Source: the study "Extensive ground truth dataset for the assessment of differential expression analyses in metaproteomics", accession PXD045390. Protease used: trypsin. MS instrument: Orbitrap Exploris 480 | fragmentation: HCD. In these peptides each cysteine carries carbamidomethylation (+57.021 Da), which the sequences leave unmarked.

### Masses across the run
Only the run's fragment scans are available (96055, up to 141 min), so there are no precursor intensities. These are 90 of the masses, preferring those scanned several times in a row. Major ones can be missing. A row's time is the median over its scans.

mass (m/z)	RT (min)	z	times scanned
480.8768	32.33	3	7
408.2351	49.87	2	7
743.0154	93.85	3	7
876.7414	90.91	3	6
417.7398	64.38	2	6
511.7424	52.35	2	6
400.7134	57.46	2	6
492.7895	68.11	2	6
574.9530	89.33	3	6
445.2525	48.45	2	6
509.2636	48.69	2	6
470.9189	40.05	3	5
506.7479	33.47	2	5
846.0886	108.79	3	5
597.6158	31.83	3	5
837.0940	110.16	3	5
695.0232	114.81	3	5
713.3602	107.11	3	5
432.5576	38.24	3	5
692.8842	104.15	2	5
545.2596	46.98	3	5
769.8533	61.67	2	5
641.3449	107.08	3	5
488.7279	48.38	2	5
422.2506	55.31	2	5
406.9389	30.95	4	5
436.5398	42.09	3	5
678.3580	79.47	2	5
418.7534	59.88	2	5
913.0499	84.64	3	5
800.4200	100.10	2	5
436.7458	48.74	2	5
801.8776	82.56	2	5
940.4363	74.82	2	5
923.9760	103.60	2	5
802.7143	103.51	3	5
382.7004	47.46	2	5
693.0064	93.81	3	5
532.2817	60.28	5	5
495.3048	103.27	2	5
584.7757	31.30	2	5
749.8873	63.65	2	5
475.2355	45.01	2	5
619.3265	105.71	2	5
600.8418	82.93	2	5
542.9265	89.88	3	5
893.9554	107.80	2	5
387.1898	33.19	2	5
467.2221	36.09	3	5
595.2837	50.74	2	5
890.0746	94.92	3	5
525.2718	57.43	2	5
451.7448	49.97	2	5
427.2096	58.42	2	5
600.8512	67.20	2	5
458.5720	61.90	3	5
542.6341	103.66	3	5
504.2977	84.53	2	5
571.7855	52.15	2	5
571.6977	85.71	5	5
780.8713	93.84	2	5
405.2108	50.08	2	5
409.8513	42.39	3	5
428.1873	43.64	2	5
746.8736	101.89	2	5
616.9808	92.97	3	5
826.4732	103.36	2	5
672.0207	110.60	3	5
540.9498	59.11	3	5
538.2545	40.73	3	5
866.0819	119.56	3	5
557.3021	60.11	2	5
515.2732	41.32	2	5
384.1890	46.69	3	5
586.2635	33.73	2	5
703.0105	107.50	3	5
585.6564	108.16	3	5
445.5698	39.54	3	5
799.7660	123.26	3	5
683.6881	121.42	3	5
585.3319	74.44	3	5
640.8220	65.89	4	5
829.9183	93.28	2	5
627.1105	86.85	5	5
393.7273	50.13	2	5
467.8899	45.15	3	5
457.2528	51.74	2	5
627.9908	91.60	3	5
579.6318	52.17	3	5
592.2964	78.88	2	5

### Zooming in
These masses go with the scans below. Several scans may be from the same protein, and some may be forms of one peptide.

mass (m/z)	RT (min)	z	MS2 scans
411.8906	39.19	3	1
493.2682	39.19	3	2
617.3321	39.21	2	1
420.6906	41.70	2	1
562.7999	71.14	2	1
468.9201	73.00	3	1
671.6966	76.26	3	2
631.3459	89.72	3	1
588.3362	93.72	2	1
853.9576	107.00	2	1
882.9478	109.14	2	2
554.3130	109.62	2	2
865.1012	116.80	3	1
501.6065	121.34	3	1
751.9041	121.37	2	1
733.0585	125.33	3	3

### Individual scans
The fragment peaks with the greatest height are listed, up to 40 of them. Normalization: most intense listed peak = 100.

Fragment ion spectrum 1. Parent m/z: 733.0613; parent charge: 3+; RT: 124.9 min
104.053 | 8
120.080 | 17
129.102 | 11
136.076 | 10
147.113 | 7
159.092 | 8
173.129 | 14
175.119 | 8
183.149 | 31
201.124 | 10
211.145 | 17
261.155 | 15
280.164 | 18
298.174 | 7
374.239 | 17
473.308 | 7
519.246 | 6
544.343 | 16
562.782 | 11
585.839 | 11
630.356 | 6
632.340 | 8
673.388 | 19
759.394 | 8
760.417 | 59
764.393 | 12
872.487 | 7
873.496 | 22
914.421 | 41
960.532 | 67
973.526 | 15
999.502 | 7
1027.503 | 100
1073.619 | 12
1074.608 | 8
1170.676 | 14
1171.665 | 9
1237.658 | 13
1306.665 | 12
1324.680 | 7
Peaks accounted for:
ion	m/z
y1 +K	147.113
y3 +GG	261.155
y4 +L	374.239
y5 +V	473.308
y6 +A	544.343
y7 +E	673.388
y8 +S	760.417
y9 +L	873.496
y10 +S	960.532
y11 +I	1073.619
y12 +P	1170.676
y12^2+	585.839
b8	914.421
b9 +L	1027.503
b10^2+ +P	562.782
b12 +IS	1324.680
y1-H2O	129.102
b12-H2O	1306.665
int(IS-CO)	173.129
int(LP-CO)	183.149
int(IS)	201.124
int(LP)	211.145
int(PIS-H2O)	280.164
int(PIS)	298.174
Candidate: DGDDIRLELPISLSEAVLGGK
How sure: moderate, 65%
Alternatives: DGDDIRLELPISLSEAVIGGK (very low, 30%)
I/L variants: identical fragment masses.
From: Curved DNA-binding protein (pRL90198, Q1M941, Rhizobium johnstonii)

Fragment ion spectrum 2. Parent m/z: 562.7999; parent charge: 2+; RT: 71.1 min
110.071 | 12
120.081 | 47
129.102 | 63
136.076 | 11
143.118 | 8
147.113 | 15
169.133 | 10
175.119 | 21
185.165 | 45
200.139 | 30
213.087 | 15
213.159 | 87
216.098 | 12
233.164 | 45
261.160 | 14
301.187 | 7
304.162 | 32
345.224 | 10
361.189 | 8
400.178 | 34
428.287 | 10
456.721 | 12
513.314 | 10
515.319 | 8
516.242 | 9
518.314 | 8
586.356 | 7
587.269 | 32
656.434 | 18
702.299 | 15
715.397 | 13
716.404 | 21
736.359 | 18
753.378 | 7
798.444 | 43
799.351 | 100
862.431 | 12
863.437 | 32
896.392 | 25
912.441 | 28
Peaks accounted for:
ion	m/z
y1 +R	175.119
y2 +E	304.162
y4 +PD	516.242
y5 +A	587.269
y6 +D	702.299
y7 +P	799.351
y7^2+	400.178
y8 +L	912.441
y8^2+	456.721
b2 +IV	213.159
a2	185.165
int(PD)	213.087
Candidate: IVLPDAPDER
How sure: very high, 99%
Alternatives: none
From: Curved DNA-binding protein (pRL90198, Q1M941, Rhizobium johnstonii)
Probably mixed in: FLM[Oxidation]EASPLAK, charge 2, m/z 561.80; its peaks: y1 147.113, b2 261.160, y4 428.287, y5 515.319, y6 586.356, y7 715.397, y8 862.431

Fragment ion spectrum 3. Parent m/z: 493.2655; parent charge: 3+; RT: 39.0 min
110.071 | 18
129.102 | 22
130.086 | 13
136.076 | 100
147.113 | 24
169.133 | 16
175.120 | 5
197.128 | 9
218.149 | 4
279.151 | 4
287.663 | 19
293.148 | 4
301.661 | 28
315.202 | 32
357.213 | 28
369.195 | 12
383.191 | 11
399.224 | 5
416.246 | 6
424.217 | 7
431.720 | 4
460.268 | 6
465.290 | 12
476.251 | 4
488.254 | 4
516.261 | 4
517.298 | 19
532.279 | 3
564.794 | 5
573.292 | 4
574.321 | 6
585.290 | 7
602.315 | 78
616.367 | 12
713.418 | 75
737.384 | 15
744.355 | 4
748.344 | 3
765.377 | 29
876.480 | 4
Peaks accounted for:
ion	m/z
y1 +K	147.113
y2 +A	218.149
y3 +P	315.202
y4 +T	416.246
y5 +T	517.298
y6 +V	616.367
y7 +P	713.418
y7^2+	357.213
y8 +Y	876.480
b5	602.315
b5^2+	301.661
b6 +Y	765.377
b6^2+	383.191
b7^2+ +P	431.720
y1-H2O	129.102
y1-NH3	130.086
y4-NH3	399.224
b5-NH3	585.290
b5-NH3^2+	293.148
b10-H2O^2+	573.292
a5	574.321
a6	737.384
int(PV-CO)	169.133
int(PV)	197.128
H immonium	110.071
Y immonium	136.076
Candidate: NPRPHYPVTTPAK
How sure: high, 90%
Alternatives: none
From: Short-chain dehydrogenase/reductase (RL4315, Q1MB81, Rhizobium johnstonii)

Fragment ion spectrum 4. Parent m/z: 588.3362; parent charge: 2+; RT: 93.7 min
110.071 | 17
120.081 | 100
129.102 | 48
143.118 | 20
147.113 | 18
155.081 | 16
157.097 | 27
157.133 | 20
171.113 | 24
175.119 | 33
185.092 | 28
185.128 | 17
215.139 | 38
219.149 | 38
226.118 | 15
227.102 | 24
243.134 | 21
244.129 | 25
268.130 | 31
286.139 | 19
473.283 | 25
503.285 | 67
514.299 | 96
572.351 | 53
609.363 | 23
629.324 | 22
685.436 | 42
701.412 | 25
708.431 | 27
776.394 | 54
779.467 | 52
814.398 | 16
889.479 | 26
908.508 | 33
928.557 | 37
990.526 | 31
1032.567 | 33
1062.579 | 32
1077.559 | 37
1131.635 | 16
Peaks accounted for:
ion	m/z
y1 +K	147.113
y5	609.363
y6 +V	708.431
y7 +A	779.467
y8 +E	908.508
y9^2+ +P	503.285
y10 +G	1062.579
b2 +LG	171.113
y1-H2O	129.102
a2	143.118
Candidate: LGPEAVYSVLK
How sure: very high, 99%
Alternatives: none
From: Short-chain dehydrogenase/reductase (RL4315, Q1MB81, Rhizobium johnstonii)

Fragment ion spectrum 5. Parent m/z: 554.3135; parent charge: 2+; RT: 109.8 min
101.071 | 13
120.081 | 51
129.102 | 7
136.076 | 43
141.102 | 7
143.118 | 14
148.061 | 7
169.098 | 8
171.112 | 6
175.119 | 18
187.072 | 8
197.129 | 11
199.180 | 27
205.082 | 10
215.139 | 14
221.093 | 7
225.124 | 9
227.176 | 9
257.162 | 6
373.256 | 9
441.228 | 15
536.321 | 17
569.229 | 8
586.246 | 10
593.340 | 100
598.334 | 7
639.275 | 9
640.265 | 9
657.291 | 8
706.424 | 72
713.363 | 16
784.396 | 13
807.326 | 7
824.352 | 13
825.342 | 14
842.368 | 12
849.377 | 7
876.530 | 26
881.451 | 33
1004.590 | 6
Peaks accounted for:
ion	m/z
y1 +R	175.119
y4 +LFY	598.334
y5 +D	713.363
y6 +A	784.396
y7 +P	881.451
y7^2+	441.228
b2 +LL	227.176
a2	199.180
F immonium	120.081
Y immonium	136.076
Candidate: LLPADLFYR
How sure: very high, 99%
Alternatives: none
From: Short-chain dehydrogenase/reductase (RL4315, Q1MB81, Rhizobium johnstonii)
Probably mixed in: ELDNNAQGILGYVVR, charge 3, m/z 554.29; its peaks: y3 373.256, y4 536.321, b5 586.246, y5 593.340, y6 706.424, b8 842.368, y8 876.530, y9 1004.590

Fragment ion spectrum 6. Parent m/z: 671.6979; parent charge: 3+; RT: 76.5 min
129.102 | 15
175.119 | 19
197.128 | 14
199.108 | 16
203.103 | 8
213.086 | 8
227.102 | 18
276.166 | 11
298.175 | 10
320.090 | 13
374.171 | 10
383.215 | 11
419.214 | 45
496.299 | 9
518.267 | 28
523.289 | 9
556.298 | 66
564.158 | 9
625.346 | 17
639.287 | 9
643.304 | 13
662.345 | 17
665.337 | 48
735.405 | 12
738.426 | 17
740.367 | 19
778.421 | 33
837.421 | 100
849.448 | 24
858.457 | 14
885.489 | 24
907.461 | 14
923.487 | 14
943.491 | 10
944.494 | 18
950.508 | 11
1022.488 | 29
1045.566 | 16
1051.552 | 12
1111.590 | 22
Peaks accounted for:
ion	m/z
y7	740.367
y8 +P	837.421
y8^2+	419.214
y9 +L	950.508
y10 +T	1051.552
y17^2+	858.457
b2 +VP	197.128
b3 +T	298.175
b8	735.405
b9 +N	849.448
y1-H2O	129.102
b11-H2O	1045.566
Candidate: VPTPSGPVNLTLPPHSNTGK
How sure: high, 90%
Alternatives: none
From: Curved DNA-binding protein (pRL90198, Q1M941, Rhizobium johnstonii)
Probably mixed in: DGM[Oxidation]DELFNQTR, charge 2, m/z 671.29; its peaks: y1 175.119, y2 276.166, b3 320.090, y4 518.267, b5 564.158, y5 665.337, y6 778.421, y7 907.461, y8 1022.488

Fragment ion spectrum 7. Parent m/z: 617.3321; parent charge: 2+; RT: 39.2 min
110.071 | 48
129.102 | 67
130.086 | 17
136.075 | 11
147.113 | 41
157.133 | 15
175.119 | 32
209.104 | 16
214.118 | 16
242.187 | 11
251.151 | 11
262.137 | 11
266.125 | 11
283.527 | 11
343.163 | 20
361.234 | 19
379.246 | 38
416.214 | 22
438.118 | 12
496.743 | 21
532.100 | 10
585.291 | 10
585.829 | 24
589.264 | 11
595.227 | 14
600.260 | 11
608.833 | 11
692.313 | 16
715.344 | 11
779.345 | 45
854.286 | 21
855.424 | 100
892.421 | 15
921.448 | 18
Peaks accounted for:
ion	m/z
y1 +K	147.113
y2 +D	262.137
y4 +PG	416.214
y8	855.424
y9^2+ +H	496.743
b2 +KL	242.187
b3 +H	379.246
y1-H2O	129.102
y1-NH3	130.086
b3-H2O	361.234
int(LH)	251.151
int(DLN)	343.163
H immonium	110.071
Candidate: KLHPDLNPGDK
How sure: very high, 99%
Alternatives: none
From: Curved DNA-binding protein (pRL90198, Q1M941, Rhizobium johnstonii)

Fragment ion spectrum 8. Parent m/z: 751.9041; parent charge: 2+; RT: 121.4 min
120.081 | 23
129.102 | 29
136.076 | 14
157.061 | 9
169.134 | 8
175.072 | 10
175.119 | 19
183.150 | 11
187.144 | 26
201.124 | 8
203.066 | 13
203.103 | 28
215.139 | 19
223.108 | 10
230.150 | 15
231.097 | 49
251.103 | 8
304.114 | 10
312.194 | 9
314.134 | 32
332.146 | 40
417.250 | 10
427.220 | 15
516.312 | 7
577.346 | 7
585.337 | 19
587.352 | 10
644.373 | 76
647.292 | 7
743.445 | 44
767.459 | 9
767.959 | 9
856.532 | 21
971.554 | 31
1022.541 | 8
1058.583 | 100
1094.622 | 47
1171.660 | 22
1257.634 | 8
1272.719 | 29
Peaks accounted for:
ion	m/z
y1 +R	175.119
y3 +LE	417.250
y4 +V	516.312
y5 +A	587.352
y6 +G	644.373
y7 +V	743.445
y8 +L	856.532
y9 +D	971.554
y10 +S	1058.583
y11 +I	1171.660
y12 +T	1272.719
b2 +TE	231.097
b3 +T	332.146
b6 +ISD	647.292
b3-H2O	314.134
b4-H2O	427.220
a2	203.103
int(SD-CO)	175.072
int(TI-CO)	187.144
int(IS)	201.124
int(SD)	203.066
int(TI)	215.139
Candidate: TETISDLVGAVLER
How sure: very high, 99%
Alternatives: none
From: Short-chain dehydrogenase/reductase (RL4315, Q1MB81, Rhizobium johnstonii)

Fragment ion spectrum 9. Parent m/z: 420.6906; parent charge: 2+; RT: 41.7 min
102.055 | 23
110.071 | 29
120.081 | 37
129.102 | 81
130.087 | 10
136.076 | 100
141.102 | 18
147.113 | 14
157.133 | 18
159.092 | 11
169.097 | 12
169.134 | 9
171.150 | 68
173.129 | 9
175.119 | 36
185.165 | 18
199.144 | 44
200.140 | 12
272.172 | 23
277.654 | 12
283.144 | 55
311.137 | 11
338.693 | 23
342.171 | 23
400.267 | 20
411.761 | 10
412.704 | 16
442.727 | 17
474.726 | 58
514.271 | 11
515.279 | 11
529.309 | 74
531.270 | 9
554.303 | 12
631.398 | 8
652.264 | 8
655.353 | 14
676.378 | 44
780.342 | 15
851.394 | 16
Peaks accounted for: no ion series assigned
Candidate: not identified

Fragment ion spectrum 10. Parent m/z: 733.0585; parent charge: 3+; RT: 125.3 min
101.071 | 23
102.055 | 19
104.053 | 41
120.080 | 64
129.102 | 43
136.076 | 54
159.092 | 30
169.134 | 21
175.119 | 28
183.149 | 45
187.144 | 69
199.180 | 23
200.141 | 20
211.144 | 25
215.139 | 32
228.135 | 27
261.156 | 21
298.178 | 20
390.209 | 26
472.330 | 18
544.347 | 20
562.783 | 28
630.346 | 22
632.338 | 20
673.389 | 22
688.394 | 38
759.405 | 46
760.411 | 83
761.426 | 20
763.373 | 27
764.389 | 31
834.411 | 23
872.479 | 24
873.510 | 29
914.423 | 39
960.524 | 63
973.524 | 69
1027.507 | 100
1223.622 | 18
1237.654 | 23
Peaks accounted for:
ion	m/z
y3 +GGK	261.156
y6 +AVL	544.347
y7 +E	673.389
y8 +S	760.411
y9 +L	873.510
b8	914.423
b9 +L	1027.507
b10^2+ +P	562.783
b11 +I	1237.654
y1-H2O	129.102
int(LGG)	228.135
int(PIS)	298.178
E immonium	102.055
Candidate: DGDDIRLELPISLSEAVLGGK
How sure: low, 60%
Alternatives: DGDDIRLELPISLSEAVIGGK (very low, 30%)
I/L variants: identical fragment masses.
From: Curved DNA-binding protein (pRL90198, Q1M941, Rhizobium johnstonii)

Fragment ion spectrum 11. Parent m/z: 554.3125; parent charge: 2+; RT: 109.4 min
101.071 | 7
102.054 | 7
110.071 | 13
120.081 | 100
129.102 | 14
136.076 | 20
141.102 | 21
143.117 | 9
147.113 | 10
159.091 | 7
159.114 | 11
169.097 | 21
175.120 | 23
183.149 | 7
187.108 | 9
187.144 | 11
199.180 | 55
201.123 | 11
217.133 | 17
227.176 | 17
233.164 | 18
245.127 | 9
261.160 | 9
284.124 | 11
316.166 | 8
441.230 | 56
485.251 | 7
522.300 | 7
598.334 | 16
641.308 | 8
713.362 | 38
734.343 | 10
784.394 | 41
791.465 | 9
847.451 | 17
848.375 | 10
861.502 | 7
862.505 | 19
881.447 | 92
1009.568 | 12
Same precursor as scan 5 and at about the same time. The peaks in common include scan 5's b2, y1, y4, y5, y6, y7 and y7^2+.
Peaks accounted for:
ion	m/z
y1 +R	175.120
y3 +FY	485.251
y4 +L	598.334
y5 +D	713.362
y6 +A	784.394
y7 +P	881.447
y7^2+	441.230
b2 +LL	227.176
a2	199.180
int(PA-CO)	141.102
int(PA)	169.097
int(LF-CO)	233.164
int(LF)	261.160
int(PAD)	284.124
F immonium	120.081
Y immonium	136.076
Candidate: LLPADLFYR
How sure: very high, 99%
Alternatives: none
From: Short-chain dehydrogenase/reductase (RL4315, Q1MB81, Rhizobium johnstonii)

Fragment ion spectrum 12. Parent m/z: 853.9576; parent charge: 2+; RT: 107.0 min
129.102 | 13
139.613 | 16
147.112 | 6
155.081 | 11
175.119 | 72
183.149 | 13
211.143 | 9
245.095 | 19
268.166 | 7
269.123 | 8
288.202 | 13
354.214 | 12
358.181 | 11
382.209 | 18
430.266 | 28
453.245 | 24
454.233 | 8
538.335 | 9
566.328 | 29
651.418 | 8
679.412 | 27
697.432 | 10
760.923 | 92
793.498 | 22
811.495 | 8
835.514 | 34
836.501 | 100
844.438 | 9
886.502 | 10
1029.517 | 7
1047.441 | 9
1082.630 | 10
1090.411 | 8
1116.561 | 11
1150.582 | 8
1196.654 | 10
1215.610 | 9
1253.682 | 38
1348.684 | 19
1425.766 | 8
Peaks accounted for:
ion	m/z
y1 +R	175.119
y2 +I	288.202
y8	886.502
y10 +PV	1082.630
y12 +GG	1196.654
y13 +G	1253.682
y16^2+ +PGI	760.923
b5	454.233
y6-NH3	697.432
int(PGI)	268.166
int(GGGP)	269.123
int(PGIGG)	382.209
Candidate: GEPGIGGGPVGDALIEIR
How sure: high, 90%
Alternatives: none
From: Curved DNA-binding protein (pRL90198, Q1M941, Rhizobium johnstonii)

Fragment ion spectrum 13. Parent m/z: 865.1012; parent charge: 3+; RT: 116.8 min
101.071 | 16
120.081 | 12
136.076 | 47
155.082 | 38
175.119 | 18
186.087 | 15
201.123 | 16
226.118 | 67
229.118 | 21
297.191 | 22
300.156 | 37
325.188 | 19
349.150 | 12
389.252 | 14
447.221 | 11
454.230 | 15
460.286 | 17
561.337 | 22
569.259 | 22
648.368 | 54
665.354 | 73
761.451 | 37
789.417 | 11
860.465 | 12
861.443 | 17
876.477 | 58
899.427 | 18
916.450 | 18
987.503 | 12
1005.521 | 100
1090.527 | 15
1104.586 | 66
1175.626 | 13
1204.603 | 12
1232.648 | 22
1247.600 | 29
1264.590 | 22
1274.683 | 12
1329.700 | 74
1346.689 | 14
Peaks accounted for:
ion	m/z
y1 +R	175.119
y3 +TL	389.252
y4 +A	460.286
y5 +T	561.337
y6 +S	648.368
y7 +L	761.451
y8 +D	876.477
y9 +E	1005.521
y10 +V	1104.586
y11 +A	1175.626
y12 +G	1232.648
y13 +P	1329.700
y13^2+	665.354
b2 +ID	229.118
b3 +A	300.156
b9	916.450
b12 +YGQ	1264.590
y9-H2O	987.503
b9-NH3	899.427
a2	201.123
int(PG)	155.082
int(GQ)	186.087
int(QP)	226.118
int(PGAV)	325.188
int(YGQ)	349.150
int(DALF)	447.221
int(PGAVE)	454.230
int(PGAVED)	569.259
Q immonium	101.071
F immonium	120.081
Y immonium	136.076
Candidate: IDALFNNGAYGQPGAVEDLSTATLR
How sure: very high, 99%
Alternatives: none
From: Short-chain dehydrogenase/reductase (RL4315, Q1MB81, Rhizobium johnstonii)

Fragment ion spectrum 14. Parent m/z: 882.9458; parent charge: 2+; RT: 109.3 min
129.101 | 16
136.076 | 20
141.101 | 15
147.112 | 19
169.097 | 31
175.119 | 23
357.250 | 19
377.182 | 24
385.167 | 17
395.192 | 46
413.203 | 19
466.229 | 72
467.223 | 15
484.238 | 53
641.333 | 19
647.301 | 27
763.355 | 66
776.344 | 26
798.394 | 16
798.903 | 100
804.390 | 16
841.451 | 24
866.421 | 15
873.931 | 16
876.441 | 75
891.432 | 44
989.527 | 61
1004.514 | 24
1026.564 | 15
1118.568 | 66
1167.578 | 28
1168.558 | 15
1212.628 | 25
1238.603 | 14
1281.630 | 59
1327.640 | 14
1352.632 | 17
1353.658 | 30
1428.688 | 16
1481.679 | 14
Peaks accounted for:
ion	m/z
y1 +R	175.119
y6	763.355
y7 +L	876.441
y8 +I	989.527
y9 +E	1118.568
y10 +Y	1281.630
b4	413.203
b5 +A	484.238
b6 +Y	647.301
b7 +E	776.344
b4-H2O	395.192
b5-H2O	466.229
precursor-H2O^2+	873.931
Y immonium	136.076
Candidate: [Gln->pyro-Glu]-QISTAYEILSDEEKR
How sure: high, 90%
Alternatives: none
From: Curved DNA-binding protein (pRL90198, Q1M941, Rhizobium johnstonii)

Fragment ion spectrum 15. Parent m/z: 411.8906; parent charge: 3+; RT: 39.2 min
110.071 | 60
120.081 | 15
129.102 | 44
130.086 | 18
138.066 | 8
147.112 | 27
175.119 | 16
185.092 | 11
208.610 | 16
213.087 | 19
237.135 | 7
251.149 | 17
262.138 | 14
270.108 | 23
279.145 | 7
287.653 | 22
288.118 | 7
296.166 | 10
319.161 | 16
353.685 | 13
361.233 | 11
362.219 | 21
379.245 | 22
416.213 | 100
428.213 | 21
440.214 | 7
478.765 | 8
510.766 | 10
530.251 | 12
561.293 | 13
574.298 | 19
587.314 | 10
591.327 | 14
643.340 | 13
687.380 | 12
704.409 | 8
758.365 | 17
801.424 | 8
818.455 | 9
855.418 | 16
The same neutral mass as scan 7, in a different charge state and at about the same time. The peaks in common include scan 7's b3, y1, y2, y4 and y8.
Peaks accounted for:
ion	m/z
y1 +K	147.112
y2 +D	262.138
y3 +G	319.161
y4 +P	416.213
y4^2+	208.610
y5 +N	530.251
y6 +L	643.340
y7 +D	758.365
y8 +P	855.418
y8^2+	428.213
b3 +KLH	379.245
b5 +PD	591.327
b5^2+	296.166
b6 +L	704.409
b7 +N	818.455
y1-H2O	129.102
y1-NH3	130.086
b3-H2O	361.233
b3-NH3	362.219
b5-NH3	574.298
b5-NH3^2+	287.653
b6-NH3	687.380
b7-NH3	801.424
int(PD-CO)	185.092
int(PD)	213.087
int(LH)	251.149
int(PGD)	270.108
int(PDLN)	440.214
H immonium	110.071
Candidate: KLHPDLNPGDK
How sure: very high, 99%
Alternatives: none
From: Curved DNA-binding protein (pRL90198, Q1M941, Rhizobium johnstonii)

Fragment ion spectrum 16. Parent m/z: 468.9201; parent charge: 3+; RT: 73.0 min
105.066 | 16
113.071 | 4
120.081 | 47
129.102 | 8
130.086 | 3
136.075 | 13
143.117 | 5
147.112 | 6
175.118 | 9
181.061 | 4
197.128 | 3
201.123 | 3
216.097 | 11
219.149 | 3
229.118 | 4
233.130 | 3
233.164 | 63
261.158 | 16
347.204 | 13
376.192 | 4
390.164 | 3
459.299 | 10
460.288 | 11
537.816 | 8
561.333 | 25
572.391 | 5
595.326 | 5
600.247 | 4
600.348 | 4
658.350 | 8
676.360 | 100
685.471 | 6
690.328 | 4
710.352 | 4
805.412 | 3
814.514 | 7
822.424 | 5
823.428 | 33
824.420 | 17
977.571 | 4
Peaks accounted for:
ion	m/z
y1 +R	175.118
y4 +GVK	459.299
y5 +L	572.391
y6 +L	685.471
y7 +E	814.514
y8 +Y	977.571
y9^2+ +P	537.816
y10^2+ +D	595.326
b2 +SQ	216.097
Y immonium	136.075
Candidate: SQDPYELLGVKR
How sure: very high, 99%
Alternatives: none
From: Curved DNA-binding protein (pRL90198, Q1M941, Rhizobium johnstonii)

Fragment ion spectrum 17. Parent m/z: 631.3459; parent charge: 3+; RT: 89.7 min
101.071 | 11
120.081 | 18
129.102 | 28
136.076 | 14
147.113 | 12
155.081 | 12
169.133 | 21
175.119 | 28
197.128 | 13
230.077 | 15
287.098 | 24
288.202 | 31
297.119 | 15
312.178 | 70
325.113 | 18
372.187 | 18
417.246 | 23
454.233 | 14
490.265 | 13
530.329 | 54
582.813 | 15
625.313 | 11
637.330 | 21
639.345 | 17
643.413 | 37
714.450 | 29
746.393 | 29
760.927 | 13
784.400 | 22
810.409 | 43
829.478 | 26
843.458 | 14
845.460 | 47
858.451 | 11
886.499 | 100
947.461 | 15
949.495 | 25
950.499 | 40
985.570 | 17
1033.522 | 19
Compared with scan 12, this peptide measures about 185.12 Da heavier. Shared peaks include scan 12's y1, y2, y8 and y16^2+. Shifted by that mass: scan 12's b5 to 639.345 (b7 here).
Peaks accounted for:
ion	m/z
y1 +R	175.119
y2 +I	288.202
y3 +E	417.246
y4 +I	530.329
y5 +L	643.413
y6 +A	714.450
y7 +D	829.478
y8 +G	886.499
y9 +V	985.570
y16^2+	760.927
b4	372.187
b7 +PGI	639.345
b10 +GGG	810.409
b11^2+ +P	454.233
b15^2+	625.313
int(PG)	155.081
int(PV-CO)	169.133
int(PV)	197.128
Candidate: GKGEPGIGGGPVGDALIEIR
How sure: very high, 99%
Alternatives: none
From: Curved DNA-binding protein (pRL90198, Q1M941, Rhizobium johnstonii)
Probably mixed in: DNGMVEDLELK, charge 2, m/z 631.80; its peaks: y1 147.113, b2 230.077, b3 287.098, y6 746.393, y7 845.460, y9 1033.522

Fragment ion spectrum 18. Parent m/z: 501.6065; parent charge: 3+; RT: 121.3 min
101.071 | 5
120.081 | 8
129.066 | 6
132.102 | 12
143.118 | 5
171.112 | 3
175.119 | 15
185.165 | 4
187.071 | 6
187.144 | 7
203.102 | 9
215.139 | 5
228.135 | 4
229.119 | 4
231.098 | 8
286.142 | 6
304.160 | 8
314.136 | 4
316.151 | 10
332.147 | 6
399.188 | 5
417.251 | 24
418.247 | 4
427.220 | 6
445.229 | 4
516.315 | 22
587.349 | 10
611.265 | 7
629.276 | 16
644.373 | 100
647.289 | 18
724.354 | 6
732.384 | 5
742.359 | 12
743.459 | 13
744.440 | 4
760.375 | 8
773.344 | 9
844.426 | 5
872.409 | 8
The same neutral mass as scan 8, in a different charge state and at about the same time. Shared peaks include that scan's b2, b3, b6, y1, y3, y4, y5 and y6.
Peaks accounted for:
ion	m/z
y1 +R	175.119
y2 +E	304.160
y3 +L	417.251
y4 +V	516.315
y5 +A	587.349
y6 +G	644.373
b2 +TE	231.098
b3 +T	332.147
b4 +I	445.229
b6 +SD	647.289
b7 +L	760.375
b3-H2O	314.136
b4-H2O	427.220
b6-H2O	629.276
b7-H2O	742.359
a2	203.102
int(GA-CO)	101.071
int(GA)	129.066
int(AV-CO)	143.118
int(AV)	171.112
int(TI-CO)	187.144
int(TI)	215.139
int(VGA)	228.135
int(DL)	229.119
int(ISD)	316.151
Candidate: TETISDLVGAVLER
How sure: very high, 99%
Alternatives: none
From: Short-chain dehydrogenase/reductase (RL4315, Q1MB81, Rhizobium johnstonii)

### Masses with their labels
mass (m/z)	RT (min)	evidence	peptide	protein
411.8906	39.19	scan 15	KLHPDLNPGDK	Curved DNA-binding protein (Q1M941)
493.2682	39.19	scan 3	NPRPHYPVTTPAK	Short-chain dehydrogenase/reductase (Q1MB81)
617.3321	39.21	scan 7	KLHPDLNPGDK	Curved DNA-binding protein (Q1M941)
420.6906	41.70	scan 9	unassigned	-
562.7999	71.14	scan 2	IVLPDAPDER	Curved DNA-binding protein (Q1M941)
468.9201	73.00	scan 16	SQDPYELLGVKR	Curved DNA-binding protein (Q1M941)
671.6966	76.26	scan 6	VPTPSGPVNLTLPPHSNTGK	Curved DNA-binding protein (Q1M941)
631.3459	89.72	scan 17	GKGEPGIGGGPVGDALIEIR	Curved DNA-binding protein (Q1M941)
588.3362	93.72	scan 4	LGPEAVYSVLK	Short-chain dehydrogenase/reductase (Q1MB81)
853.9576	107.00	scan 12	GEPGIGGGPVGDALIEIR	Curved DNA-binding protein (Q1M941)
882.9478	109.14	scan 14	[Gln->pyro-Glu]-QISTAYEILSDEEKR	Curved DNA-binding protein (Q1M941)
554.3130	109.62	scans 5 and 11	LLPADLFYR	Short-chain dehydrogenase/reductase (Q1MB81)
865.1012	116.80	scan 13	IDALFNNGAYGQPGAVEDLSTATLR	Short-chain dehydrogenase/reductase (Q1MB81)
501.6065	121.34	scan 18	TETISDLVGAVLER	Short-chain dehydrogenase/reductase (Q1MB81)
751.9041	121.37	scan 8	TETISDLVGAVLER	Short-chain dehydrogenase/reductase (Q1MB81)
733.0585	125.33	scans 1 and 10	DGDDIRLELPISLSEAVLGGK (I or L uncertain)	Curved DNA-binding protein (Q1M941)

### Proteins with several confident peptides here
- Scans 1, 2, 6, 7, 10, 12, 14, 15, 16 and 17: 8 peptides of Curved DNA-binding protein (pRL90198, Q1M941, Rhizobium johnstonii). These scans cover residues 2-13, 30-40, 48-62, 177-196, 206-226, 229-248 and 273-282 of its 304 residues.
- Scans 3, 4, 5, 8, 11, 13 and 18: 5 peptides of Short-chain dehydrogenase/reductase (RL4315, Q1MB81, Rhizobium johnstonii). These scans cover residues 59-72, 77-101, 226-236, 243-255 and 263-271 of its 277 residues.